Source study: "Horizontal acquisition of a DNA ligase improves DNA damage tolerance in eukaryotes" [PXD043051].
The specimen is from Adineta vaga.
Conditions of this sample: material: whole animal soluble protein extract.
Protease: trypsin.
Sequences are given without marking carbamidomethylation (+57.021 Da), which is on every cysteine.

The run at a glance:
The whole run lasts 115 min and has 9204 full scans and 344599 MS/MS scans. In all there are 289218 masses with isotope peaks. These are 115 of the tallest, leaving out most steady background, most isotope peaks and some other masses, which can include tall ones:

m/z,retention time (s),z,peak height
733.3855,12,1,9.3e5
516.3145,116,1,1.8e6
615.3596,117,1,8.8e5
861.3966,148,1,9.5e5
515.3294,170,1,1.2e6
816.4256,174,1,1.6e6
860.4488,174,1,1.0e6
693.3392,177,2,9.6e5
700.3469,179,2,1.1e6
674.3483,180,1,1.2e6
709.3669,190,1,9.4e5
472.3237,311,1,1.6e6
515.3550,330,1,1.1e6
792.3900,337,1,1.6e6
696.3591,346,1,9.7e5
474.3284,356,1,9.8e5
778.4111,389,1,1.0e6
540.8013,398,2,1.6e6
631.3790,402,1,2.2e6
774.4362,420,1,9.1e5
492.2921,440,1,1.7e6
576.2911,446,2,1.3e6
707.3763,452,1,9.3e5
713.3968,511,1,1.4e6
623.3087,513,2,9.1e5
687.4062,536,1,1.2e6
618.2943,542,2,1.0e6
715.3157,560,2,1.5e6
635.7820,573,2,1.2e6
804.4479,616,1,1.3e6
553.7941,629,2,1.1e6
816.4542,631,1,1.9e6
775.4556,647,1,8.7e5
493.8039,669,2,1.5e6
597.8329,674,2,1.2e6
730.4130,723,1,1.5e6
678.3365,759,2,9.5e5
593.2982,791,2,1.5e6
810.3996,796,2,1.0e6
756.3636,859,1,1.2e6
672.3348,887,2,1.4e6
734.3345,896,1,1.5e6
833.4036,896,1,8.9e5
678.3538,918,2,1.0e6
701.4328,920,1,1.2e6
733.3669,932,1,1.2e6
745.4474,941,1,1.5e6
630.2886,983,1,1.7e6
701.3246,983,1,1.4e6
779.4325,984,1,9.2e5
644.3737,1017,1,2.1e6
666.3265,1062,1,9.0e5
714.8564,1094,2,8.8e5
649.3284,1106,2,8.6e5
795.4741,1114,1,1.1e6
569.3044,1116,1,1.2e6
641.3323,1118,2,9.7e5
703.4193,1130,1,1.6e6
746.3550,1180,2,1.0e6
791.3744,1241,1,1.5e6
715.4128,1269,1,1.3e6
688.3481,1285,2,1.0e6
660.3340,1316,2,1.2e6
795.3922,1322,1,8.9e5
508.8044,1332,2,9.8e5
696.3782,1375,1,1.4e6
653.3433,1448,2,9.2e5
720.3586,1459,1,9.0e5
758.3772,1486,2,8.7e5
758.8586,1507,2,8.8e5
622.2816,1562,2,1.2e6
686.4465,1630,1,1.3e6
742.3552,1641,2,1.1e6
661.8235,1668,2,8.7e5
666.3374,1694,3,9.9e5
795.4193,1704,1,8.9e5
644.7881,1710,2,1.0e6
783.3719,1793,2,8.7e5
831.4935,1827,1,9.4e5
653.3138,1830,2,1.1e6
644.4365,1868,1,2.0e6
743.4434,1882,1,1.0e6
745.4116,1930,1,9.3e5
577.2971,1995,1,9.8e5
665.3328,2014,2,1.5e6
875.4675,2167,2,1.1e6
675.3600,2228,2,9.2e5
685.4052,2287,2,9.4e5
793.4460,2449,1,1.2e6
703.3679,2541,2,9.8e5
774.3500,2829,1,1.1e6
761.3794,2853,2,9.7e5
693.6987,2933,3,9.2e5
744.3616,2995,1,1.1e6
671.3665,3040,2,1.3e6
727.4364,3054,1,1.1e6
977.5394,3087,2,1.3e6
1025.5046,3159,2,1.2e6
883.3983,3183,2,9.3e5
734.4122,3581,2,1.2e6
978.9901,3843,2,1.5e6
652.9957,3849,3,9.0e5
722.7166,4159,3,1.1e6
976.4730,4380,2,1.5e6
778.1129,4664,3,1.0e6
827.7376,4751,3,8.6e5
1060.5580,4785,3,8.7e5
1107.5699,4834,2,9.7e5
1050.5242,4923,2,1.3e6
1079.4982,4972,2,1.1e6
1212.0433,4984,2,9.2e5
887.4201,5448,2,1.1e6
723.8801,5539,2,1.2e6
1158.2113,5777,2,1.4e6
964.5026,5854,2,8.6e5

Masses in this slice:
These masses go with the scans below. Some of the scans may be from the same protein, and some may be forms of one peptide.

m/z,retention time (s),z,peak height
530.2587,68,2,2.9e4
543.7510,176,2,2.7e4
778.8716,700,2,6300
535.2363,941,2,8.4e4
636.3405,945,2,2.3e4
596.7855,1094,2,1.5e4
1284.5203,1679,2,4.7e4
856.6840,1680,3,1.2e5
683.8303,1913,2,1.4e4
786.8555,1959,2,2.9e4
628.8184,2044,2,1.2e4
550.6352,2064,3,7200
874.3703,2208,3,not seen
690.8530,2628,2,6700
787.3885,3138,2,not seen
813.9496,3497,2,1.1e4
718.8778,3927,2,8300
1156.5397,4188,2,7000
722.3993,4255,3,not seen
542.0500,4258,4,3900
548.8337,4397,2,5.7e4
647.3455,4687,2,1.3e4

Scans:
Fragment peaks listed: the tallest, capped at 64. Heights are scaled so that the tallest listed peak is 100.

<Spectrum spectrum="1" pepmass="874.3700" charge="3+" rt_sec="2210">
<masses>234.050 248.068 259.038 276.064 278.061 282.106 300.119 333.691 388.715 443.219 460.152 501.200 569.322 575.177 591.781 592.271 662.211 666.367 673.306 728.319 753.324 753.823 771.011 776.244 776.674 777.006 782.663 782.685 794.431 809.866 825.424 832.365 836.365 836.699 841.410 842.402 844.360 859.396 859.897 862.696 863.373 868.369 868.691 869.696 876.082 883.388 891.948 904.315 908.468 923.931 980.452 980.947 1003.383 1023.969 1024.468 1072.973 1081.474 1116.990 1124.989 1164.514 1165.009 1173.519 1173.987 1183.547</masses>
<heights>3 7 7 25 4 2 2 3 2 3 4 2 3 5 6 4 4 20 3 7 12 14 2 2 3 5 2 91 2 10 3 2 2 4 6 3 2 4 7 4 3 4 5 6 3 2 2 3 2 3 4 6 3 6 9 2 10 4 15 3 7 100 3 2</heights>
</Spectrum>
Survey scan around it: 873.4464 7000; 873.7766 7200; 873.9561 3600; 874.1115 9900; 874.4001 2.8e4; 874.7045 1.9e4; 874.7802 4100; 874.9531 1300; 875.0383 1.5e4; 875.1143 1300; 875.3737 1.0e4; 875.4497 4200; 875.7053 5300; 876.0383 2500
Fragment annotation: y5 = 569.322, y6 +P = 666.367, y6(2+) = 333.691, y7 +Q = 794.431, y8 +N = 908.468, y10(2+) +NC = 591.781, y11(2+) +Y = 673.306, y12(2+) +C = 753.324, y13(2+) +I = 809.866, y14(2+) +V = 859.396, y16(2+) +NQ = 980.452, y17(2+) +S = 1023.969, y18(2+) +D = 1081.474, y19(2+) +S = 1124.989, y20(2+) +P = 1173.519, y20(3+) = 782.685, b2 +DC = 276.064, b4 +PS = 460.152, b5 +D = 575.177, b6 +S = 662.211, b7 +N = 776.244, b8 +Q = 904.315, b9 +V = 1003.383, y7-18(2+) = 388.715, y10-18 = 1164.514, y18-17(2+) = 1072.973, y20-17(2+) = 1165.009, a2 = 248.068, prec-18(3+) = 868.369, prec-17(3+) = 868.691, int(PSD) = 300.119, y12(2+) iso1 = 753.823, y14(2+) iso1 = 859.897, y16(2+) iso1 = 980.947, y17(2+) iso1 = 1024.468
Best hit: DCPSDSNQVICYNCNQPGHISR
Confidence: very high
Protein: CCHC-type domain-containing protein (XAT740_LOCUS21776, A0A814TUF3, Adineta ricciae)

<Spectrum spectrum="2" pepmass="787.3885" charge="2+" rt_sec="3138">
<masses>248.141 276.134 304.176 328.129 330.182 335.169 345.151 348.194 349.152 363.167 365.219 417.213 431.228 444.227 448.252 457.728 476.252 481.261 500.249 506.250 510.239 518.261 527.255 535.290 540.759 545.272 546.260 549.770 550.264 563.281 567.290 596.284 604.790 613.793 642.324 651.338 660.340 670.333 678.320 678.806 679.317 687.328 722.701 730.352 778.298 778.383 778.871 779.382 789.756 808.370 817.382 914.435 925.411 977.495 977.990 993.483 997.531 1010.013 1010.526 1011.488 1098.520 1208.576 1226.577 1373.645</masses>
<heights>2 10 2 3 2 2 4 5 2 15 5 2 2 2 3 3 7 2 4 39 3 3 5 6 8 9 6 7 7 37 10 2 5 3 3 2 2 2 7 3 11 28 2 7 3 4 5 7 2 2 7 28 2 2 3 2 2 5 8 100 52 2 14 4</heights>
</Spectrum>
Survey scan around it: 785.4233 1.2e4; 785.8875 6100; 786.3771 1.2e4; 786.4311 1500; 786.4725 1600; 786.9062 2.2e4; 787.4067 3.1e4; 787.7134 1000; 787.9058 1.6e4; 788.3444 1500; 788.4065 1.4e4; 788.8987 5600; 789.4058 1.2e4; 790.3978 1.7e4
Fragment annotation: y5 = 567.290, y6 +Y = 730.352, y7 +S = 817.382, y8 +P = 914.435, y8(2+) = 457.728, y9 +P = 1011.488, y9(2+) = 506.250, y10 +S = 1098.520, y10(2+) = 549.770, y11 +Q = 1226.577, y11(2+) = 613.793, y12 +F = 1373.645, y12(2+) = 687.328, b3 +TVF = 348.194, b4 +Q = 476.252, b5 +S = 563.281, b6 +P = 660.340, y5-17 = 550.264, y9-18 = 993.483, y10-18(2+) = 540.759, y11-18 = 1208.576, y11-18(2+) = 604.790, y12-18(2+) = 678.320, y12-17(2+) = 678.806, b3-18 = 330.182, b5-18 = 545.272, b5-17 = 546.260, b6-18 = 642.324, a4 = 448.252, a5 = 535.290, prec-18(2+) = 778.383, prec-17(2+) = 778.871, int(FQ-28) = 248.141, int(FQ) = 276.134, int(FQS) = 363.167
Best hit: TVFQSPPSYSFGTR
Confidence: very high
Protein: Outer dense fiber protein 3 (EDS130_LOCUS30266, A0A814DT35, Adineta ricciae)

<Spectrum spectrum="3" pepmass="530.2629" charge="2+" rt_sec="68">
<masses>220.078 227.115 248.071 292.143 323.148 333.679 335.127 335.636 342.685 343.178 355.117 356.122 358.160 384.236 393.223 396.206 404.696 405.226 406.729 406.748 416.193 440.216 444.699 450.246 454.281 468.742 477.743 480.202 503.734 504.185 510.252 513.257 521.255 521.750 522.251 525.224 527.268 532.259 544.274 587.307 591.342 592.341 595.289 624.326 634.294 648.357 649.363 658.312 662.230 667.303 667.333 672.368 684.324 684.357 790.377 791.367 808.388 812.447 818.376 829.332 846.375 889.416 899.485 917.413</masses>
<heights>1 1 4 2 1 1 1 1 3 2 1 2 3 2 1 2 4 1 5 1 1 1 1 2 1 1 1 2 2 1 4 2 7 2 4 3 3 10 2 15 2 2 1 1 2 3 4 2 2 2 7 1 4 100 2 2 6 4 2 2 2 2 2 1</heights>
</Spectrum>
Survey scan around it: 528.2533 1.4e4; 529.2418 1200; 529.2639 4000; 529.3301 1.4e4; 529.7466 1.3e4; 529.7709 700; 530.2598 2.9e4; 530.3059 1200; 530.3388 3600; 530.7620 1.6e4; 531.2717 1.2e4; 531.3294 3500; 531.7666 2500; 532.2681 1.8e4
Fragment annotation: y3 +FAR = 393.223, y5 +GH = 587.307, y6 +P = 684.357, y6(2+) = 342.685, y7 +K = 812.447, y7(2+) = 406.729, y8 +S = 899.485, y8(2+) = 450.246, b2 +CS = 248.071, b6 = 667.303, y4-17 = 513.257, y6-17 = 667.333, b3-18 = 358.160, a2 = 220.078, prec-18(2+) = 521.255, prec-17(2+) = 521.750, int(PGH) = 292.143
Best hit: CSKPGHFAR
Confidence: very high
Protein: CCHC-type domain-containing protein (XAT740_LOCUS21776, A0A814TUF3, Adineta ricciae)

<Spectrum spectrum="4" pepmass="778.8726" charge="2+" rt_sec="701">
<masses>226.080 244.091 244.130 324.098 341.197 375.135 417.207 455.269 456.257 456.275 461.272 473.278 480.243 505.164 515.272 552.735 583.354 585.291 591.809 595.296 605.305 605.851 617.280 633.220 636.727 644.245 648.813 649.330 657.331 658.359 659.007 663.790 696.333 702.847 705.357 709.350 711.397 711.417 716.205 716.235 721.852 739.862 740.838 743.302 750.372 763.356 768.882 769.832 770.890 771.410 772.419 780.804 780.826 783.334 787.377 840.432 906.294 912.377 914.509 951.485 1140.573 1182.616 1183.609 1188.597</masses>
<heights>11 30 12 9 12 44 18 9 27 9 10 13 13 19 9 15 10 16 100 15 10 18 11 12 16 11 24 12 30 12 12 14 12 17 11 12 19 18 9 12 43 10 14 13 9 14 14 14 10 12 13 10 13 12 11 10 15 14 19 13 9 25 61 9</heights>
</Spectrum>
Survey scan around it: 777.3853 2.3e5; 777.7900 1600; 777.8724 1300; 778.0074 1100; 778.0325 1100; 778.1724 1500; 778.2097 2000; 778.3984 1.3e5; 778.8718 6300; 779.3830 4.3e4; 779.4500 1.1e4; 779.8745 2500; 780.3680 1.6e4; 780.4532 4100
Fragment annotation: y5 = 455.269, y6 +K = 583.354, y7 +Q = 711.417, y12 = 1182.616, y12(2+) = 591.809, y13(2+) +M = 657.331, y14(2+) +E = 721.852, b2 +NE = 244.091, b3 +M = 375.135, b6 +PGD = 644.245, y13-17(2+) = 648.813, b2-18 = 226.080
Best hit: NEMPGDTTQKPGPGK
Confidence: very high
Protein: Outer dense fiber protein 3 (EDS130_LOCUS30266, A0A814DT35, Adineta ricciae)

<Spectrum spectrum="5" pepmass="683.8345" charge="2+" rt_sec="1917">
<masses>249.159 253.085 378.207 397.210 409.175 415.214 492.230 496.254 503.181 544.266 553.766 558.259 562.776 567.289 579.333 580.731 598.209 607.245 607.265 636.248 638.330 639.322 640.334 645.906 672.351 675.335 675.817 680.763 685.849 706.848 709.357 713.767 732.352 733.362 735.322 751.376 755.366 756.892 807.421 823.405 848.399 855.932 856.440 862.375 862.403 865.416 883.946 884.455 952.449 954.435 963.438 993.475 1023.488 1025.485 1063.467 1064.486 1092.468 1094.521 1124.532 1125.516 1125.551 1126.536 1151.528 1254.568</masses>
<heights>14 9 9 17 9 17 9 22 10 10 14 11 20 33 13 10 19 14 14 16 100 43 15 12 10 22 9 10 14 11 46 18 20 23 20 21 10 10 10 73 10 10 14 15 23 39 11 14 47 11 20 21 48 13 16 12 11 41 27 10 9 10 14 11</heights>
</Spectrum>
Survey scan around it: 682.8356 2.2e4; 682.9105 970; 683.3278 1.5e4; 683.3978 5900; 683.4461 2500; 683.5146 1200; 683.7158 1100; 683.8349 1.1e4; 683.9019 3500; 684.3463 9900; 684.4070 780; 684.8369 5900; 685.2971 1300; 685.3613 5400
Fragment annotation: y4 = 496.254, y5 +A = 567.289, y6 +A = 638.330, y7 +A = 709.357, y8 +N = 823.405, y9 +E = 952.449, y10 +A = 1023.488, y11 +T = 1124.532, y11(2+) = 562.776, b4 = 415.214, b5 +E = 544.266, y11-18(2+) = 553.766, b4-18 = 397.210
Best hit: LETAENAAASSFR
Confidence: moderate

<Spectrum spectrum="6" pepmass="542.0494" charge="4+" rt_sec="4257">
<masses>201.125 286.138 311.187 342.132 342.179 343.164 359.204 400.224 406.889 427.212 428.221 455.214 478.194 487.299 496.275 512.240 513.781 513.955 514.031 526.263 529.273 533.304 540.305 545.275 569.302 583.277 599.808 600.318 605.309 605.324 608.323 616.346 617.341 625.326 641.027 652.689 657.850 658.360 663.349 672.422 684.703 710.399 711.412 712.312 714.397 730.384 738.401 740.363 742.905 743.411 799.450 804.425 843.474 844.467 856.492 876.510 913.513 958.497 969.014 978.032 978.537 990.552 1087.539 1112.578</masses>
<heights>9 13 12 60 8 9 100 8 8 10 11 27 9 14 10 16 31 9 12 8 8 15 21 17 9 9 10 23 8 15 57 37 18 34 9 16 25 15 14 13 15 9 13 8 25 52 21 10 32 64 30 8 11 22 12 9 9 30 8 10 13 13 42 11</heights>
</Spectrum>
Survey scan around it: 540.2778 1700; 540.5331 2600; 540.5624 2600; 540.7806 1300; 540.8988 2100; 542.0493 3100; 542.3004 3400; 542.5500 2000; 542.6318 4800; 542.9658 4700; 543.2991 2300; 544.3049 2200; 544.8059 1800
Fragment annotation: -
Best hit: no peptide assigned

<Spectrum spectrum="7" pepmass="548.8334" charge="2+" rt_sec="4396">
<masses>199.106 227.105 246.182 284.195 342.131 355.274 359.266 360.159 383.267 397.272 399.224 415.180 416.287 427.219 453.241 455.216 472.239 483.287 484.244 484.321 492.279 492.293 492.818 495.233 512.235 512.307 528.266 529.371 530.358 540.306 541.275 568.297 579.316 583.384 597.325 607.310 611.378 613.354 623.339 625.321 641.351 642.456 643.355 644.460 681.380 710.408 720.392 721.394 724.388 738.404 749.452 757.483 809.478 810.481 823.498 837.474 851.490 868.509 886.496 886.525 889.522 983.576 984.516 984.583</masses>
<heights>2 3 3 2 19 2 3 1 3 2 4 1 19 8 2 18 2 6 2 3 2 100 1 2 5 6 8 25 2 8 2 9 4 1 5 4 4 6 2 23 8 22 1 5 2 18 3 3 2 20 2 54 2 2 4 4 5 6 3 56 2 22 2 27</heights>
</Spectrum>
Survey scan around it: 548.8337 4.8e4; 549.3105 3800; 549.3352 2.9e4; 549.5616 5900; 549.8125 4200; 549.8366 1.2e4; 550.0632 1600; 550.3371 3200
Fragment annotation: y2 +VK = 246.182, y3 +L = 359.266, y4 +G = 416.287, y5 +L = 529.371, y6 +I = 642.456, y7 +D = 757.483, y8 +E = 886.525, y9 +P = 983.576, y9(2+) = 492.293, b4 = 455.216, b5 +I = 568.297, b6 +L = 681.380, b7 +G = 738.404, b8 +L = 851.490, y8-18 = 868.509, y9-18(2+) = 483.287, b7-18 = 720.392, a4 = 427.219, a5 = 540.306, a7 = 710.408, a8 = 823.498, int(PE-28) = 199.106, int(PE) = 227.105, int(ILG) = 284.195, int(PED) = 342.131, int(LGLV) = 383.267, int(DILG) = 399.224, int(PEDILG) = 625.321, y9 iso1 = 984.583
Best hit: LPEDILGLVK
Confidence: very high
Protein: U6 snRNA-associated Sm-like protein LSm4 (LSM4, A0A818U0Y4, Adineta steineri)

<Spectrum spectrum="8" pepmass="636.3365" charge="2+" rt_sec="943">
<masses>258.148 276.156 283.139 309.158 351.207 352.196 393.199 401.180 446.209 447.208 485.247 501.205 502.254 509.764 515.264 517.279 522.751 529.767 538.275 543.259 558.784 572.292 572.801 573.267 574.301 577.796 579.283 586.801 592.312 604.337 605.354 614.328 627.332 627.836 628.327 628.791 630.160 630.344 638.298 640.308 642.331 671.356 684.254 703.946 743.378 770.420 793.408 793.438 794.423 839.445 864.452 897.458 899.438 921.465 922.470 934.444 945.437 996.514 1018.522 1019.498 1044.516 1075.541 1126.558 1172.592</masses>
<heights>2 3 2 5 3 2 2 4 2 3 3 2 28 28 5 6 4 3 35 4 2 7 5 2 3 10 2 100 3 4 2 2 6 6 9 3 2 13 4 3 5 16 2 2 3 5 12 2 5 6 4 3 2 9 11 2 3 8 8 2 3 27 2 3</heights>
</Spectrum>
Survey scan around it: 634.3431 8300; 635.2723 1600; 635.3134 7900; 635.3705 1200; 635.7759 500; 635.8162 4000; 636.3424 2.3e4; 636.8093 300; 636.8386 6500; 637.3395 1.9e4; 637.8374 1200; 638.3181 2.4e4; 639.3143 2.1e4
Fragment annotation: y2 +EK = 276.156, y4 +PE = 502.254, y5 +K = 630.344, y6 +Y = 793.408, y7 +A = 864.452, y8 +G = 921.465, y9 +P = 1018.522, y9(2+) = 509.764, y10 +G = 1075.541, y10(2+) = 538.275, y11 +P = 1172.592, y11(2+) = 586.801, b4 = 351.207, b7 +GAY = 642.331, b8 +K = 770.420, b10 +PE = 996.514, y2-18 = 258.148, y10-17(2+) = 529.767, y11-18(2+) = 577.796, a7 = 614.328, prec-18(2+) = 627.332, int(GPGA) = 283.139, int(PGPG) = 309.158, int(PGAYK) = 517.279, int(PGPGAY) = 543.259, prec-18(2+) iso1 = 627.836
Best hit: VPGPGAYKPEEK
Confidence: very high
Protein: Outer dense fiber protein 3 (EDS130_LOCUS30266, A0A814DT35, Adineta ricciae)

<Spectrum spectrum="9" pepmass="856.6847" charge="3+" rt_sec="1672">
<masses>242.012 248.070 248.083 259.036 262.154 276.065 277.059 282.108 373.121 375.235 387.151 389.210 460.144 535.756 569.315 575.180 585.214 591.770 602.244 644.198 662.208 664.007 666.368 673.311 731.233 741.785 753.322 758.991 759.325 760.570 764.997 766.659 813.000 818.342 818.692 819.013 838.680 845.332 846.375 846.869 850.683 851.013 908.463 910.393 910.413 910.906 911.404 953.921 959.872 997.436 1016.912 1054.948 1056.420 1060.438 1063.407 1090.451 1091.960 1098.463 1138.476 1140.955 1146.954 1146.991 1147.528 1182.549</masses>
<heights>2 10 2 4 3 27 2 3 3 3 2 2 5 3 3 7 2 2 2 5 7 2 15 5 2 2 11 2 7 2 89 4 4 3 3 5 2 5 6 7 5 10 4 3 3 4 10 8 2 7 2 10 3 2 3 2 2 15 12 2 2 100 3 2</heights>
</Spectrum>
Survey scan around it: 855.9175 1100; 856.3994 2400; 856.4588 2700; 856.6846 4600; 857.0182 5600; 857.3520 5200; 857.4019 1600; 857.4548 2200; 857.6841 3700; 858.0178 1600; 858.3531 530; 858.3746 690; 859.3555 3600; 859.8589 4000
Fragment annotation: y2 +SR = 262.154, y3 +I = 375.235, y5 +GH = 569.315, y6 +P = 666.368, y8 +NQ = 908.463, y10 +NC = 1182.549, y10(2+) = 591.770, y11(2+) +Y = 673.311, y12(2+) +C = 753.322, y14(2+) +SV = 846.375, y15(2+) +Q = 910.393, y16(2+) +S = 953.921, y17(2+) +S = 997.436, y18(2+) +D = 1054.948, y19(2+) +S = 1098.463, y20(2+) +P = 1146.991, y20(3+) = 764.997, y21(3+) +C = 818.342, b2 +DC = 276.065, b3 +P = 373.121, b4 +S = 460.144, b5 +D = 575.180, b6 +S = 662.208, b10 = 1063.407, y7-17(2+) = 389.210, y20-17(2+) = 1138.476, b6-18 = 644.198, b7-18 = 731.233, a2 = 248.070, prec-18(3+) = 850.683, prec-17(3+) = 851.013, int(PSDS) = 387.151, int(PSDSSQ) = 602.244
Best hit: DCPSDSSQSVCYNCNQPGHISR
Confidence: low
Could also be: DCPSDSSQSVCYNCNQPGHLSR (low)
I/L variants: identical fragment masses.
Protein: a variant or close relative of CCHC-type domain-containing protein (XAT740_LOCUS21776, A0A814TUF3, Adineta ricciae)

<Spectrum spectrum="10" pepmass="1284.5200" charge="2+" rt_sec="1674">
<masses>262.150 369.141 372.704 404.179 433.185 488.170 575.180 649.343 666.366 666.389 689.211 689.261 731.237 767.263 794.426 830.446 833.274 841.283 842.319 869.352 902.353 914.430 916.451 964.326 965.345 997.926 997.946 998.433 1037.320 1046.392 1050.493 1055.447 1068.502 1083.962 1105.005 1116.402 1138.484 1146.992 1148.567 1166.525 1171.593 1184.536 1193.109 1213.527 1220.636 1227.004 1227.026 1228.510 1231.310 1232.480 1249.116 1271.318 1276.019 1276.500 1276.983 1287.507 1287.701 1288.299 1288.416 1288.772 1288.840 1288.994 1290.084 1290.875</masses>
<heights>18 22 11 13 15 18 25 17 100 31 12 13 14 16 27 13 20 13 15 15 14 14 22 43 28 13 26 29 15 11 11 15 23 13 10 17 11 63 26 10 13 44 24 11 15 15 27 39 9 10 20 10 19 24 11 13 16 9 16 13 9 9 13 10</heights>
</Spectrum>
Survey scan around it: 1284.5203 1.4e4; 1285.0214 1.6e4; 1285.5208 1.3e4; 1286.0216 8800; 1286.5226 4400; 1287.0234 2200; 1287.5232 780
Fragment annotation: y2 +SR = 262.150, y6 = 666.366, y7 +Q = 794.426, y9 +CN = 1068.502, y20(2+) = 1146.992, y21(2+) +C = 1227.004, b5 = 575.180, b9 = 964.326, y6-17 = 649.343, y9-18 = 1050.493, y20-17(2+) = 1138.484, b7-18 = 731.237, prec-17(2+) = 1276.019
Best hit: DCPSDSSQSVCYNCNQPGHISR
Confidence: low
Could also be: DCPSDSSQSVCYNCNQPGHLSR (low)
I/L variants: identical fragment masses.
Protein: a variant or close relative of CCHC-type domain-containing protein (XAT740_LOCUS21776, A0A814TUF3, Adineta ricciae)

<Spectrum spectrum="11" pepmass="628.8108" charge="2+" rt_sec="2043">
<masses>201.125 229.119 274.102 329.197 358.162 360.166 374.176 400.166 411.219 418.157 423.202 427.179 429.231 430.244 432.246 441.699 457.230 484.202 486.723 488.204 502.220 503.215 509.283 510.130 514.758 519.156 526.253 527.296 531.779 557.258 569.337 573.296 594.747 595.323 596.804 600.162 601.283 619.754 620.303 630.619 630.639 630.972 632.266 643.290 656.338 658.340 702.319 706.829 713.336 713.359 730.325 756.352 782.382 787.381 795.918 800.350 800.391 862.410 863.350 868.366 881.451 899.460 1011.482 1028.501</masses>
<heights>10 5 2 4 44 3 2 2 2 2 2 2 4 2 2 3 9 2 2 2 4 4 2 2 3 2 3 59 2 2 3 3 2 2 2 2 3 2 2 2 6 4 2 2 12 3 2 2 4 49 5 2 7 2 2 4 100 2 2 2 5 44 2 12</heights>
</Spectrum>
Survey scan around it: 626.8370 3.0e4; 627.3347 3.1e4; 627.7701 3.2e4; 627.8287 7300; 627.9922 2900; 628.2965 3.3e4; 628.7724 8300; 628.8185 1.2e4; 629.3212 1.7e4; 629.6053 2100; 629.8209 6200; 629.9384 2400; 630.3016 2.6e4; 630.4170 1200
Fragment annotation: -
Best hit: no confident match

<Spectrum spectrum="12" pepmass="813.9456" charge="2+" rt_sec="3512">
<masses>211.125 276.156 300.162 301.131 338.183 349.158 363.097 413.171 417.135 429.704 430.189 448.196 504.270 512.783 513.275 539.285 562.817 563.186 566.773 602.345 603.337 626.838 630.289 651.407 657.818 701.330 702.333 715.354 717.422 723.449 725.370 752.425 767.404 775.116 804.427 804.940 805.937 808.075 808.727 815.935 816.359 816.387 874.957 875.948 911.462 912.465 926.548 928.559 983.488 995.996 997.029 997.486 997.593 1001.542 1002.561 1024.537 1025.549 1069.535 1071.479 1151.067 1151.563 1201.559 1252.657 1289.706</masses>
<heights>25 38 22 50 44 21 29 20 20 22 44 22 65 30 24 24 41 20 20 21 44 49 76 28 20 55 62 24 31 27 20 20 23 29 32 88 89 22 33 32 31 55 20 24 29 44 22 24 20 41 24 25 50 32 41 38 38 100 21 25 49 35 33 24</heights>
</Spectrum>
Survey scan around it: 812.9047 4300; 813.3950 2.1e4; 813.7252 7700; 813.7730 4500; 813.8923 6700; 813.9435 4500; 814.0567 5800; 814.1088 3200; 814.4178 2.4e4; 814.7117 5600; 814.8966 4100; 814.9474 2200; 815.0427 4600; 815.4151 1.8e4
Fragment annotation: y2 +KE = 276.156, y4 +EV = 504.270, y5 +V = 603.337, y8 +PLI = 926.548, y9 +A = 997.593, y11 +YE = 1289.706, b3 +HSL = 338.183, b5 +YE = 630.289, b6 +A = 701.330, b8 +PL = 911.462, b9 +I = 1024.537, b9(2+) = 512.783, b11 +VE = 1252.657, b11(2+) = 626.838, prec-18(2+) = 804.940, int(PLIVEV) = 651.407, b9 iso1 = 1025.549
Best hit: HSLYEAPLIVEVKE
Confidence: very high
Protein: Outer dense fiber protein 3 (EDS130_LOCUS30266, A0A814DT35, Adineta ricciae)

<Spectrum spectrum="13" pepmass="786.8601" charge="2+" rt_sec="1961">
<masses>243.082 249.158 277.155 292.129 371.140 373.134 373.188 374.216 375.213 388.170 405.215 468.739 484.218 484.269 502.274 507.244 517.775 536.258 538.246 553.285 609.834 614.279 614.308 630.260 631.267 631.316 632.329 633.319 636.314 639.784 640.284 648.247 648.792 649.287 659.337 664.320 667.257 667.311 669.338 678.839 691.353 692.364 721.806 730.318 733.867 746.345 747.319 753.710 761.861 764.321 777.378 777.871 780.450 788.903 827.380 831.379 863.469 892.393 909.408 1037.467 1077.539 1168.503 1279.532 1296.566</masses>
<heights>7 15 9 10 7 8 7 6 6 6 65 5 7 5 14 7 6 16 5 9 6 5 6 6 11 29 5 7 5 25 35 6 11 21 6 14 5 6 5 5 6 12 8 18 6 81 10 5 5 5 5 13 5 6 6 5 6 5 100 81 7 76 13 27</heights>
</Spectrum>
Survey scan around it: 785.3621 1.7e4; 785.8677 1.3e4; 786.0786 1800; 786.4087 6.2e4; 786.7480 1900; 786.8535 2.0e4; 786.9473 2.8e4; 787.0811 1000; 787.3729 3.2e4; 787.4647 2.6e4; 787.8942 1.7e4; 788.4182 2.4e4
Fragment annotation: y3 +QAR = 374.216, y4 +Q = 502.274, y5 +E = 631.316, y6 +D = 746.345, y7 +Y = 909.408, y8 +Q = 1037.467, y9 +M = 1168.503, y10 +Q = 1296.566, y10(2+) = 648.792, y11(2+) +Y = 730.318, b2 +LY = 277.155, b3 +Q = 405.215, b4 +M = 536.258, b5 +Q = 664.320, b6 +Y = 827.380, y10-17 = 1279.532, y10-18(2+) = 639.784, y11-17(2+) = 721.806, a2 = 249.158, int(YQ) = 292.129, int(DEQ) = 373.134, y10-18(2+) iso1 = 640.284
Best hit: LYQMQYDEQQAR
Confidence: very high
Protein: Peptide chain release factor domain-containing protein (BJG266_LOCUS30611, A0A815BII4, Adineta steineri)

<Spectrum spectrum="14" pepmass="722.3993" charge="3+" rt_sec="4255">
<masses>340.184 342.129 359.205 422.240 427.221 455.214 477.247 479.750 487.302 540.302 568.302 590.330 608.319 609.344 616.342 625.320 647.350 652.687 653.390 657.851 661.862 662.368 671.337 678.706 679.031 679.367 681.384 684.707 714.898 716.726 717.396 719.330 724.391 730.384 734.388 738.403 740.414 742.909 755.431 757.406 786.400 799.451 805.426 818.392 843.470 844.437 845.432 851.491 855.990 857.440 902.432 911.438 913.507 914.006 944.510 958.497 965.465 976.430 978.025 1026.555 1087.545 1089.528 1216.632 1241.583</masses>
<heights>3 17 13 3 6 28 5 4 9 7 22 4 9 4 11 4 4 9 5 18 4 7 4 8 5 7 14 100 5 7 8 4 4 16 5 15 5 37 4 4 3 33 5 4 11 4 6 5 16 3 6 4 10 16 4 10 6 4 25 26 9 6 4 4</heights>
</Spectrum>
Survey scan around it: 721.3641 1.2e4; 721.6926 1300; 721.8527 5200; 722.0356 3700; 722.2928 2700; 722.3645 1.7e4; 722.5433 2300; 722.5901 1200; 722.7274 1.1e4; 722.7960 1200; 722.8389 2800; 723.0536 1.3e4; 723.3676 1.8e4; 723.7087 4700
Fragment annotation: -
Best hit: unassigned

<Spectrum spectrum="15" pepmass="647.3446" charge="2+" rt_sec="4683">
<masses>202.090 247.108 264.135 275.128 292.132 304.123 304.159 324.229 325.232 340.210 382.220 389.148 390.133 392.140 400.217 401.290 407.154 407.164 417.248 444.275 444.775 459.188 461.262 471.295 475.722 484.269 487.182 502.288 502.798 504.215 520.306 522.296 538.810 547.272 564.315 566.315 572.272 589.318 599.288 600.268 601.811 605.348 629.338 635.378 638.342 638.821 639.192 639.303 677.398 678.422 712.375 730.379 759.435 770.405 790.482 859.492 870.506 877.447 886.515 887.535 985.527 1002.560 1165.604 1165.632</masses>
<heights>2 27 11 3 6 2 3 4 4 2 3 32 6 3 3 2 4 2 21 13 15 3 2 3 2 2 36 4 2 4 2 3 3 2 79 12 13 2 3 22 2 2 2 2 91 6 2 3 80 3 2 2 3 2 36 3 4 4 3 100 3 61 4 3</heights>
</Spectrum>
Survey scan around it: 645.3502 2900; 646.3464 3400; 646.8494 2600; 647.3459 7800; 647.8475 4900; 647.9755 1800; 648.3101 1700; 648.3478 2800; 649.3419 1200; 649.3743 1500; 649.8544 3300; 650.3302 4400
Fragment annotation: y2 +ER = 304.159, y3 +L = 417.248, y4 +F = 564.315, y5 +L = 677.398, y6 +L = 790.482, y7 +P = 887.535, y7(2+) = 444.275, y8 +D = 1002.560, y9 +Y = 1165.632, b2 +QY = 292.132, b3 +D = 407.154, b4 +P = 504.215, b6 +LL = 730.379, b7 +F = 877.447, y3-17 = 400.217, y7-17 = 870.506, y8-17 = 985.527, b3-18 = 389.148, b3-17 = 390.133, b4-17 = 487.182, b5-18 = 599.288, b5-17 = 600.268, b6-18 = 712.375, a2 = 264.135, prec-18(2+) = 638.342, prec-17(2+) = 638.821, int(PLL) = 324.229, int(PLLF) = 471.295
Best hit: QYDPLLFLER
Confidence: moderate

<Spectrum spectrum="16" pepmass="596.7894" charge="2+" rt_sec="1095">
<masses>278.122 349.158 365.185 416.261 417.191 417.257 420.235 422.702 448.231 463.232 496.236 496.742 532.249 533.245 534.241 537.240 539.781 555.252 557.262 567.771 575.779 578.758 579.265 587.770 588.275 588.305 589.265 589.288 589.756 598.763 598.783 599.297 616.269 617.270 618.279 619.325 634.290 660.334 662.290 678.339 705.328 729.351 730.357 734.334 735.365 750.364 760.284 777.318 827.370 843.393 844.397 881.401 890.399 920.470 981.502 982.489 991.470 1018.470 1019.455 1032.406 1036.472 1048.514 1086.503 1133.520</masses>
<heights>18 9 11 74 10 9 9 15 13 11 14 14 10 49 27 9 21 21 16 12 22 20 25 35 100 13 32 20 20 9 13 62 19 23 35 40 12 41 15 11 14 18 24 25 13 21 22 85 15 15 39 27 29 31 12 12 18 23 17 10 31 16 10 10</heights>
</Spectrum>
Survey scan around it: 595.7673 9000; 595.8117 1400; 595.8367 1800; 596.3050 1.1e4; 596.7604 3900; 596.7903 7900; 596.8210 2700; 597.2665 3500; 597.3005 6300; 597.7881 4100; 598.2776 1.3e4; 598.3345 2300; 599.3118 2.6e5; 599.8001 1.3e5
Fragment annotation: y3 +LQR = 416.261, y5 +ED = 660.334, y9 = 1036.472, b5 = 533.245, b6 +E = 662.290, b7 +D = 777.318, b8 +L = 890.399, b9 +Q = 1018.470, y9-17 = 1019.455, b7-17 = 760.284, prec-17(2+) = 588.275
Best hit: RGGFDEDLQR
Confidence: very high
Protein: Outer dense fiber protein 3 (EDS130_LOCUS30266, A0A814DT35, Adineta ricciae)

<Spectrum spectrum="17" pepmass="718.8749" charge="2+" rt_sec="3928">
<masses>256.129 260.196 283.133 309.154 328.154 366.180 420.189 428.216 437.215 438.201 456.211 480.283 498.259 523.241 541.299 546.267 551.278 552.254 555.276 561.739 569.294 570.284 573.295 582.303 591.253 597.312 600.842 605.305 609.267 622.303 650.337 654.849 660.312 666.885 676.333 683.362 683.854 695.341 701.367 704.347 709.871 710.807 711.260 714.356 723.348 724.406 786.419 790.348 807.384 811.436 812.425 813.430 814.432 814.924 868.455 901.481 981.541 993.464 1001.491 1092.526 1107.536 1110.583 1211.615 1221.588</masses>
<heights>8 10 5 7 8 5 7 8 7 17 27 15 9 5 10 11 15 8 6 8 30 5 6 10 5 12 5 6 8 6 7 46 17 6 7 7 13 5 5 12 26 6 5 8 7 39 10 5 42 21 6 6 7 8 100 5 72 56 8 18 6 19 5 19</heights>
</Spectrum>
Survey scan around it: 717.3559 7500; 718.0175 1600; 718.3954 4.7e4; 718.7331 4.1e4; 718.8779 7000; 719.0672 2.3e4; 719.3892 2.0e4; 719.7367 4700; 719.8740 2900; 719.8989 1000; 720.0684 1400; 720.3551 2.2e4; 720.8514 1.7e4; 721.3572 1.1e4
Fragment annotation: -
Best hit: unidentified

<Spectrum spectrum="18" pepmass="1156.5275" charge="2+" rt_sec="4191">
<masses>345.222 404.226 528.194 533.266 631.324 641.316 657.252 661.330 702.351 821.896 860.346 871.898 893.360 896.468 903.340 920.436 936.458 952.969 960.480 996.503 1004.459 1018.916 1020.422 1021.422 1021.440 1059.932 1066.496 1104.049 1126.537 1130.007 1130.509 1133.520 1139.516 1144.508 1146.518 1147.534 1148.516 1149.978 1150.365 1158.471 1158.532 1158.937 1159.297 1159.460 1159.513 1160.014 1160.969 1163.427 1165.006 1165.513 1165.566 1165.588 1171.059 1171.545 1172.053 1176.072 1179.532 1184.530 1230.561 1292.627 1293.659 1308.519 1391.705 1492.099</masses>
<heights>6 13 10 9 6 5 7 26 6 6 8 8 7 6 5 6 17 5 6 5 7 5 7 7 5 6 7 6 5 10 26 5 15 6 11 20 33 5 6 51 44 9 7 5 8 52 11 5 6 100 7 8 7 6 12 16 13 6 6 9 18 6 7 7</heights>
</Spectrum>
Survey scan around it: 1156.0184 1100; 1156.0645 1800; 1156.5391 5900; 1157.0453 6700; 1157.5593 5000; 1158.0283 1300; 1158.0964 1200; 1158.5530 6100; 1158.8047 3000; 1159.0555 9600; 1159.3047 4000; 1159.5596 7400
Fragment annotation: y3 +QTR = 404.226, y4 +E = 533.266, y5 +Q = 661.330, y7 +FQ = 936.458, y9 +NE = 1179.532, y10 +I = 1292.627, y11 +V = 1391.705, y15(2+) = 920.436, b9 = 1020.422, b10 +I = 1133.520, b8-18 = 903.340, prec-18(2+) = 1147.534, b9 iso1 = 1021.422
Best hit: ELDDGYNNVINEFQQEQTR
Confidence: high
Protein: Uncharacterized protein (EDS130_LOCUS12304, A0A814DA80, Adineta ricciae)

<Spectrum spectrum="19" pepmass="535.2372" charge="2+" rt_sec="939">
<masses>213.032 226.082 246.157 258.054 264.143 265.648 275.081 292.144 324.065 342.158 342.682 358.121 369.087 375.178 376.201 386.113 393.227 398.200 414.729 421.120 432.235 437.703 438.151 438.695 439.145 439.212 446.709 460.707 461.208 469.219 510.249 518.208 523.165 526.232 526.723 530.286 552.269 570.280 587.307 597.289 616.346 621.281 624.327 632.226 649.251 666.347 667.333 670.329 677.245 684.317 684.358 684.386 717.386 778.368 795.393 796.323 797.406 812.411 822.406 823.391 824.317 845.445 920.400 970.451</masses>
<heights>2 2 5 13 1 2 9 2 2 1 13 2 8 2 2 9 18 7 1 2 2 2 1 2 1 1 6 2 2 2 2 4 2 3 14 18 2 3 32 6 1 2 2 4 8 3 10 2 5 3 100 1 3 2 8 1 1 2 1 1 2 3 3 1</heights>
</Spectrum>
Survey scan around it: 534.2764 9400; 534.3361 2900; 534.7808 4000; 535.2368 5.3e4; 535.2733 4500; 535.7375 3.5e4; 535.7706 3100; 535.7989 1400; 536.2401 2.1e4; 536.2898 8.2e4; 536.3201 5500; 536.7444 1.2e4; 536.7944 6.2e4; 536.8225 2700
Fragment annotation: y2 +AR = 246.157, y3 +F = 393.227, y4 +H = 530.286, y4(2+) = 265.648, y5 +G = 587.307, y6 +P = 684.358, y6(2+) = 342.682, y7 +Q[-17.0265] = 795.393, y7(2+) = 398.200, b2 +CN = 275.081, b3 +Q[-17.0265] = 386.113, b6 +PGH = 677.245, b7 +F = 824.317, y3-17 = 376.201, y5-17 = 570.280, y6-17 = 667.333, y7-17 = 778.368, y8-17(2+) = 446.709, b2-17 = 258.054, b3-17 = 369.087, b5-17 = 523.165, a3 = 358.121, a6 = 649.251, a7 = 796.323, prec-18(2+) = 526.232, prec-17(2+) = 526.723, int(NQ[-17.0265]) = 226.082, int(PGH) = 292.144, int(GHF) = 342.158, int(PGHF) = 439.212, int(PGHFA) = 510.249
Best hit: CNQ[-17.0265]PGHFAR
Confidence: moderate
Protein: CCHC-type domain-containing protein (XAT740_LOCUS21776, A0A814TUF3, Adineta ricciae), if the peptide is right

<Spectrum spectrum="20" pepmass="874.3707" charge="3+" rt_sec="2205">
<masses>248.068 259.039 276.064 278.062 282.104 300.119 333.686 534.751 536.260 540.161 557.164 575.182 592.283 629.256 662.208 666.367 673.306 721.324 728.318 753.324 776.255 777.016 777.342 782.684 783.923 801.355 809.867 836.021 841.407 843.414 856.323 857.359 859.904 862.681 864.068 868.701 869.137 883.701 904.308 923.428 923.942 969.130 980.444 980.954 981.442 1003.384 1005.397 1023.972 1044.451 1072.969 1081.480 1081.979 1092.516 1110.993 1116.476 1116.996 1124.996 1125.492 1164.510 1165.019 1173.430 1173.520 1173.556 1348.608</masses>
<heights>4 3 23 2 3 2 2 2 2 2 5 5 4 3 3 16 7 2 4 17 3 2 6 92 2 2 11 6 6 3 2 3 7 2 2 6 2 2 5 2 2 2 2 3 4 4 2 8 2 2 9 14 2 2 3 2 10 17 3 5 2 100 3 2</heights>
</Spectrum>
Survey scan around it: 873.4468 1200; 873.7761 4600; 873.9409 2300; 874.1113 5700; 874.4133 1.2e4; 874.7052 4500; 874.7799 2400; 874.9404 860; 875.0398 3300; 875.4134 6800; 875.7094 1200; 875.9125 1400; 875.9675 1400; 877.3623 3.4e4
Same precursor as scan 1 and at about the same time. Shared peaks include that scan's y12(2+), y13(2+), y16(2+), y17(2+), y18(2+), y19(2+), y20(2+) and y20(3+).
Fragment annotation: y6 = 666.367, y6(2+) = 333.686, y9(2+) +CNQ = 534.751, y11(2+) +YN = 673.306, y12(2+) +C = 753.324, y13(2+) +I = 809.867, y15(2+) +QV = 923.428, y16(2+) +N = 980.444, y17(2+) +S = 1023.972, y18(2+) +D = 1081.480, y19(2+) +S = 1124.996, y20(2+) +P = 1173.520, y20(3+) = 782.684, b2 +DC = 276.064, b5 +PSD = 575.182, b6 +S = 662.208, b7 +N = 776.255, b8 +Q = 904.308, b9 +V = 1003.384, b10 +I = 1116.476, y13-17(2+) = 801.355, y18-17(2+) = 1072.969, y20-17(2+) = 1165.019, b5-18 = 557.164, a2 = 248.068, prec-17(3+) = 868.701, int(PSD) = 300.119, int(PSDSNQ) = 629.256, y16(2+) iso1 = 980.954, y18(2+) iso1 = 1081.979, y19(2+) iso1 = 1125.492
Best hit: DCPSDSNQVICYNCNQPGHISR
Confidence: very high
Protein: CCHC-type domain-containing protein (XAT740_LOCUS21776, A0A814TUF3, Adineta ricciae)

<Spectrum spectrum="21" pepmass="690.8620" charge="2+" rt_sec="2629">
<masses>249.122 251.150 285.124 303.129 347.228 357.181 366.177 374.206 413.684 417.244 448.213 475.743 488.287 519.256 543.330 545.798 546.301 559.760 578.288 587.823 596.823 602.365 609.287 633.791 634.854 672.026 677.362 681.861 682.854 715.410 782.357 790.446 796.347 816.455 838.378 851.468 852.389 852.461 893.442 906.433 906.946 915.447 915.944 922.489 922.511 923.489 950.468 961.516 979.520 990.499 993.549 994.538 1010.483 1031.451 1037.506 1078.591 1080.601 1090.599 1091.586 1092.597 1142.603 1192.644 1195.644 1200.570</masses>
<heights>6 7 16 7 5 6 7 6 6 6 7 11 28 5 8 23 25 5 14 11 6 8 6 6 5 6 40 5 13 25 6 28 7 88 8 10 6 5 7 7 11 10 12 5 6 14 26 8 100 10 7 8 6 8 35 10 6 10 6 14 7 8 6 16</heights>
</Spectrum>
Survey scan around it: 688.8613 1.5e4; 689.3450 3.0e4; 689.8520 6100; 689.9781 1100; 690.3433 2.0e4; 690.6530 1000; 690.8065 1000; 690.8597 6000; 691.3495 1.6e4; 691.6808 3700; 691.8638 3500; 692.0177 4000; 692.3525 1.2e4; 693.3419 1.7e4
Fragment annotation: y3 +LER = 417.244, y4 +A = 488.287, y6 +NL = 715.410, y7 +T = 816.455, y8 +Y = 979.520, y9 +V = 1078.591, y10 +N = 1192.644, y10(2+) = 596.823, b3 +STN = 303.129, b8 = 893.442, y8-18 = 961.516, y10-18(2+) = 587.823, b3-18 = 285.124, prec-18(2+) = 681.861
Best hit: STNVYTNLALER
Confidence: very high
Protein: BPL/LPL catalytic domain-containing protein (EDS130_LOCUS1011, A0A813N595, Adineta ricciae)

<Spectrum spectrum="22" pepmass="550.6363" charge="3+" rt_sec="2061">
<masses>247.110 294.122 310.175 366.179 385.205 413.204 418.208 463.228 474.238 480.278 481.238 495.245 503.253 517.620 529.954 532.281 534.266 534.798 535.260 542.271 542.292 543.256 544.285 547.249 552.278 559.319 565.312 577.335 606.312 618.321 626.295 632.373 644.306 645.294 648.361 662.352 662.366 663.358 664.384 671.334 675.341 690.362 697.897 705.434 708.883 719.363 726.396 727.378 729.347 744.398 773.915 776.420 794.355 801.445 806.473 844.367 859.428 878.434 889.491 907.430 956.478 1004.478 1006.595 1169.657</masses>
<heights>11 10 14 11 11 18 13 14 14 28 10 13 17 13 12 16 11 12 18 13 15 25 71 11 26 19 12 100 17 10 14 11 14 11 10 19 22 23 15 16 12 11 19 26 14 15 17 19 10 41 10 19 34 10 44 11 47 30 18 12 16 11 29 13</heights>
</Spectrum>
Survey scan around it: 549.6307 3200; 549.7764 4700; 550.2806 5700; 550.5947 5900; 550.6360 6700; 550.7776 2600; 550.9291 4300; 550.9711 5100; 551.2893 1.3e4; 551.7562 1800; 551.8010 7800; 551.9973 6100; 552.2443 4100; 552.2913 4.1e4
Fragment annotation: -
Best hit: none found

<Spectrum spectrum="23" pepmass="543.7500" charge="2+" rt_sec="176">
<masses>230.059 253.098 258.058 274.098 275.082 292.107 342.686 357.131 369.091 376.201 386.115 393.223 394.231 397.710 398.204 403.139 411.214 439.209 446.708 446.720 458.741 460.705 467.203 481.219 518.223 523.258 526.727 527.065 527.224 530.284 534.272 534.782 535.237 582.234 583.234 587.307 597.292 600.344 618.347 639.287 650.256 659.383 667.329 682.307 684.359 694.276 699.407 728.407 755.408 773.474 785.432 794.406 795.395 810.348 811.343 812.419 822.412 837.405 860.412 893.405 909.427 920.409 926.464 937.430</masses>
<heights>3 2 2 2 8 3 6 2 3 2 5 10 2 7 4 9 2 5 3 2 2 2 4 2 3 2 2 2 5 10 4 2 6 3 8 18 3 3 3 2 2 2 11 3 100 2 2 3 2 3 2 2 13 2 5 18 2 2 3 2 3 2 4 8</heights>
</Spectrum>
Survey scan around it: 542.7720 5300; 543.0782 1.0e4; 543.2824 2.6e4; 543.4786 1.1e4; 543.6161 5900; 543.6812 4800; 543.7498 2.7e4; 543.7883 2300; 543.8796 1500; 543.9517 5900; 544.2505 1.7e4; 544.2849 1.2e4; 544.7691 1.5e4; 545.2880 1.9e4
Fragment annotation: y3 +FAR = 393.223, y4 +H = 530.284, y5 +G = 587.307, y6 +P = 684.359, y6(2+) = 342.686, y7 +Q = 812.419, y8 +N = 926.464, b2 +CN = 275.082, b3 +Q = 403.139, b6 +PGH = 694.276, y3-17 = 376.201, y6-17 = 667.329, y7-17 = 795.395, y7-17(2+) = 398.204, y8-17 = 909.427, b2-17 = 258.058, b3-17 = 386.115, prec-17(2+) = 535.237, int(PGHF) = 439.209
Best hit: CNQPGHFAR
Confidence: very high
Protein: CCHC-type domain-containing protein (XAT740_LOCUS21776, A0A814TUF3, Adineta ricciae)

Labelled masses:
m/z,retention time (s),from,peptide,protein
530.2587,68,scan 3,CSKPGHFAR,CCHC-type domain-containing protein (A0A814TUF3)
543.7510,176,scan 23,CNQPGHFAR,CCHC-type domain-containing protein (A0A814TUF3)
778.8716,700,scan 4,NEMPGDTTQKPGPGK,Outer dense fiber protein 3 (A0A814DT35)
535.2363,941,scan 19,CNQ[-17.0265]PGHFAR (uncertain),"CCHC-type domain-containing protein (A0A814TUF3), if the peptide is right"
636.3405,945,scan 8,VPGPGAYKPEEK,Outer dense fiber protein 3 (A0A814DT35)
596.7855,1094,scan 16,RGGFDEDLQR,Outer dense fiber protein 3 (A0A814DT35)
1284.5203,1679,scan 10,DCPSDSSQSVCYNCNQPGHISR (I or L uncertain),a variant or close relative of CCHC-type domain-containing protein (A0A814TUF3)
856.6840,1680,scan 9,DCPSDSSQSVCYNCNQPGHISR (I or L uncertain),a variant or close relative of CCHC-type domain-containing protein (A0A814TUF3)
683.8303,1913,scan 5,LETAENAAASSFR (uncertain),-
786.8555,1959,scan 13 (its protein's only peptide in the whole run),LYQMQYDEQQAR,Peptide chain release factor domain-containing protein (A0A815BII4) (rests on one peptide)
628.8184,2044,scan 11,not assigned,-
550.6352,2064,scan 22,not assigned,-
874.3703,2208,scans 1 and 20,DCPSDSNQVICYNCNQPGHISR,CCHC-type domain-containing protein (A0A814TUF3)
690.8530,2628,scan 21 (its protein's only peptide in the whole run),STNVYTNLALER,BPL/LPL catalytic domain-containing protein (A0A813N595) (rests on one peptide)
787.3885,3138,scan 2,TVFQSPPSYSFGTR,Outer dense fiber protein 3 (A0A814DT35)
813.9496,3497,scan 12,HSLYEAPLIVEVKE,Outer dense fiber protein 3 (A0A814DT35)
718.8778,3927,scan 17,not assigned,-
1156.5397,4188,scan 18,ELDDGYNNVINEFQQEQTR,Uncharacterized protein (A0A814DA80)
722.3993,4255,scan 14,not assigned,-
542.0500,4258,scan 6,not assigned,-
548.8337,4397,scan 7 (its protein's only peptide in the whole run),LPEDILGLVK,LSM4 (rests on one peptide)
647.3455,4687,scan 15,QYDPLLFLER (uncertain),-

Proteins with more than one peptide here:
- Scans 1, 3, 9, 10, 20 and 23: 4 peptides of CCHC-type domain-containing protein (XAT740_LOCUS21776, A0A814TUF3, Adineta ricciae) or of its close relatives. Scan 19 may belong here too.
- Scans 2, 4, 8, 12 and 16: 5 peptides of Outer dense fiber protein 3 (EDS130_LOCUS30266, A0A814DT35, Adineta ricciae). These scans cover residues 96-107, 112-125, 168-177, 205-219 and 241-254 of its 254 residues.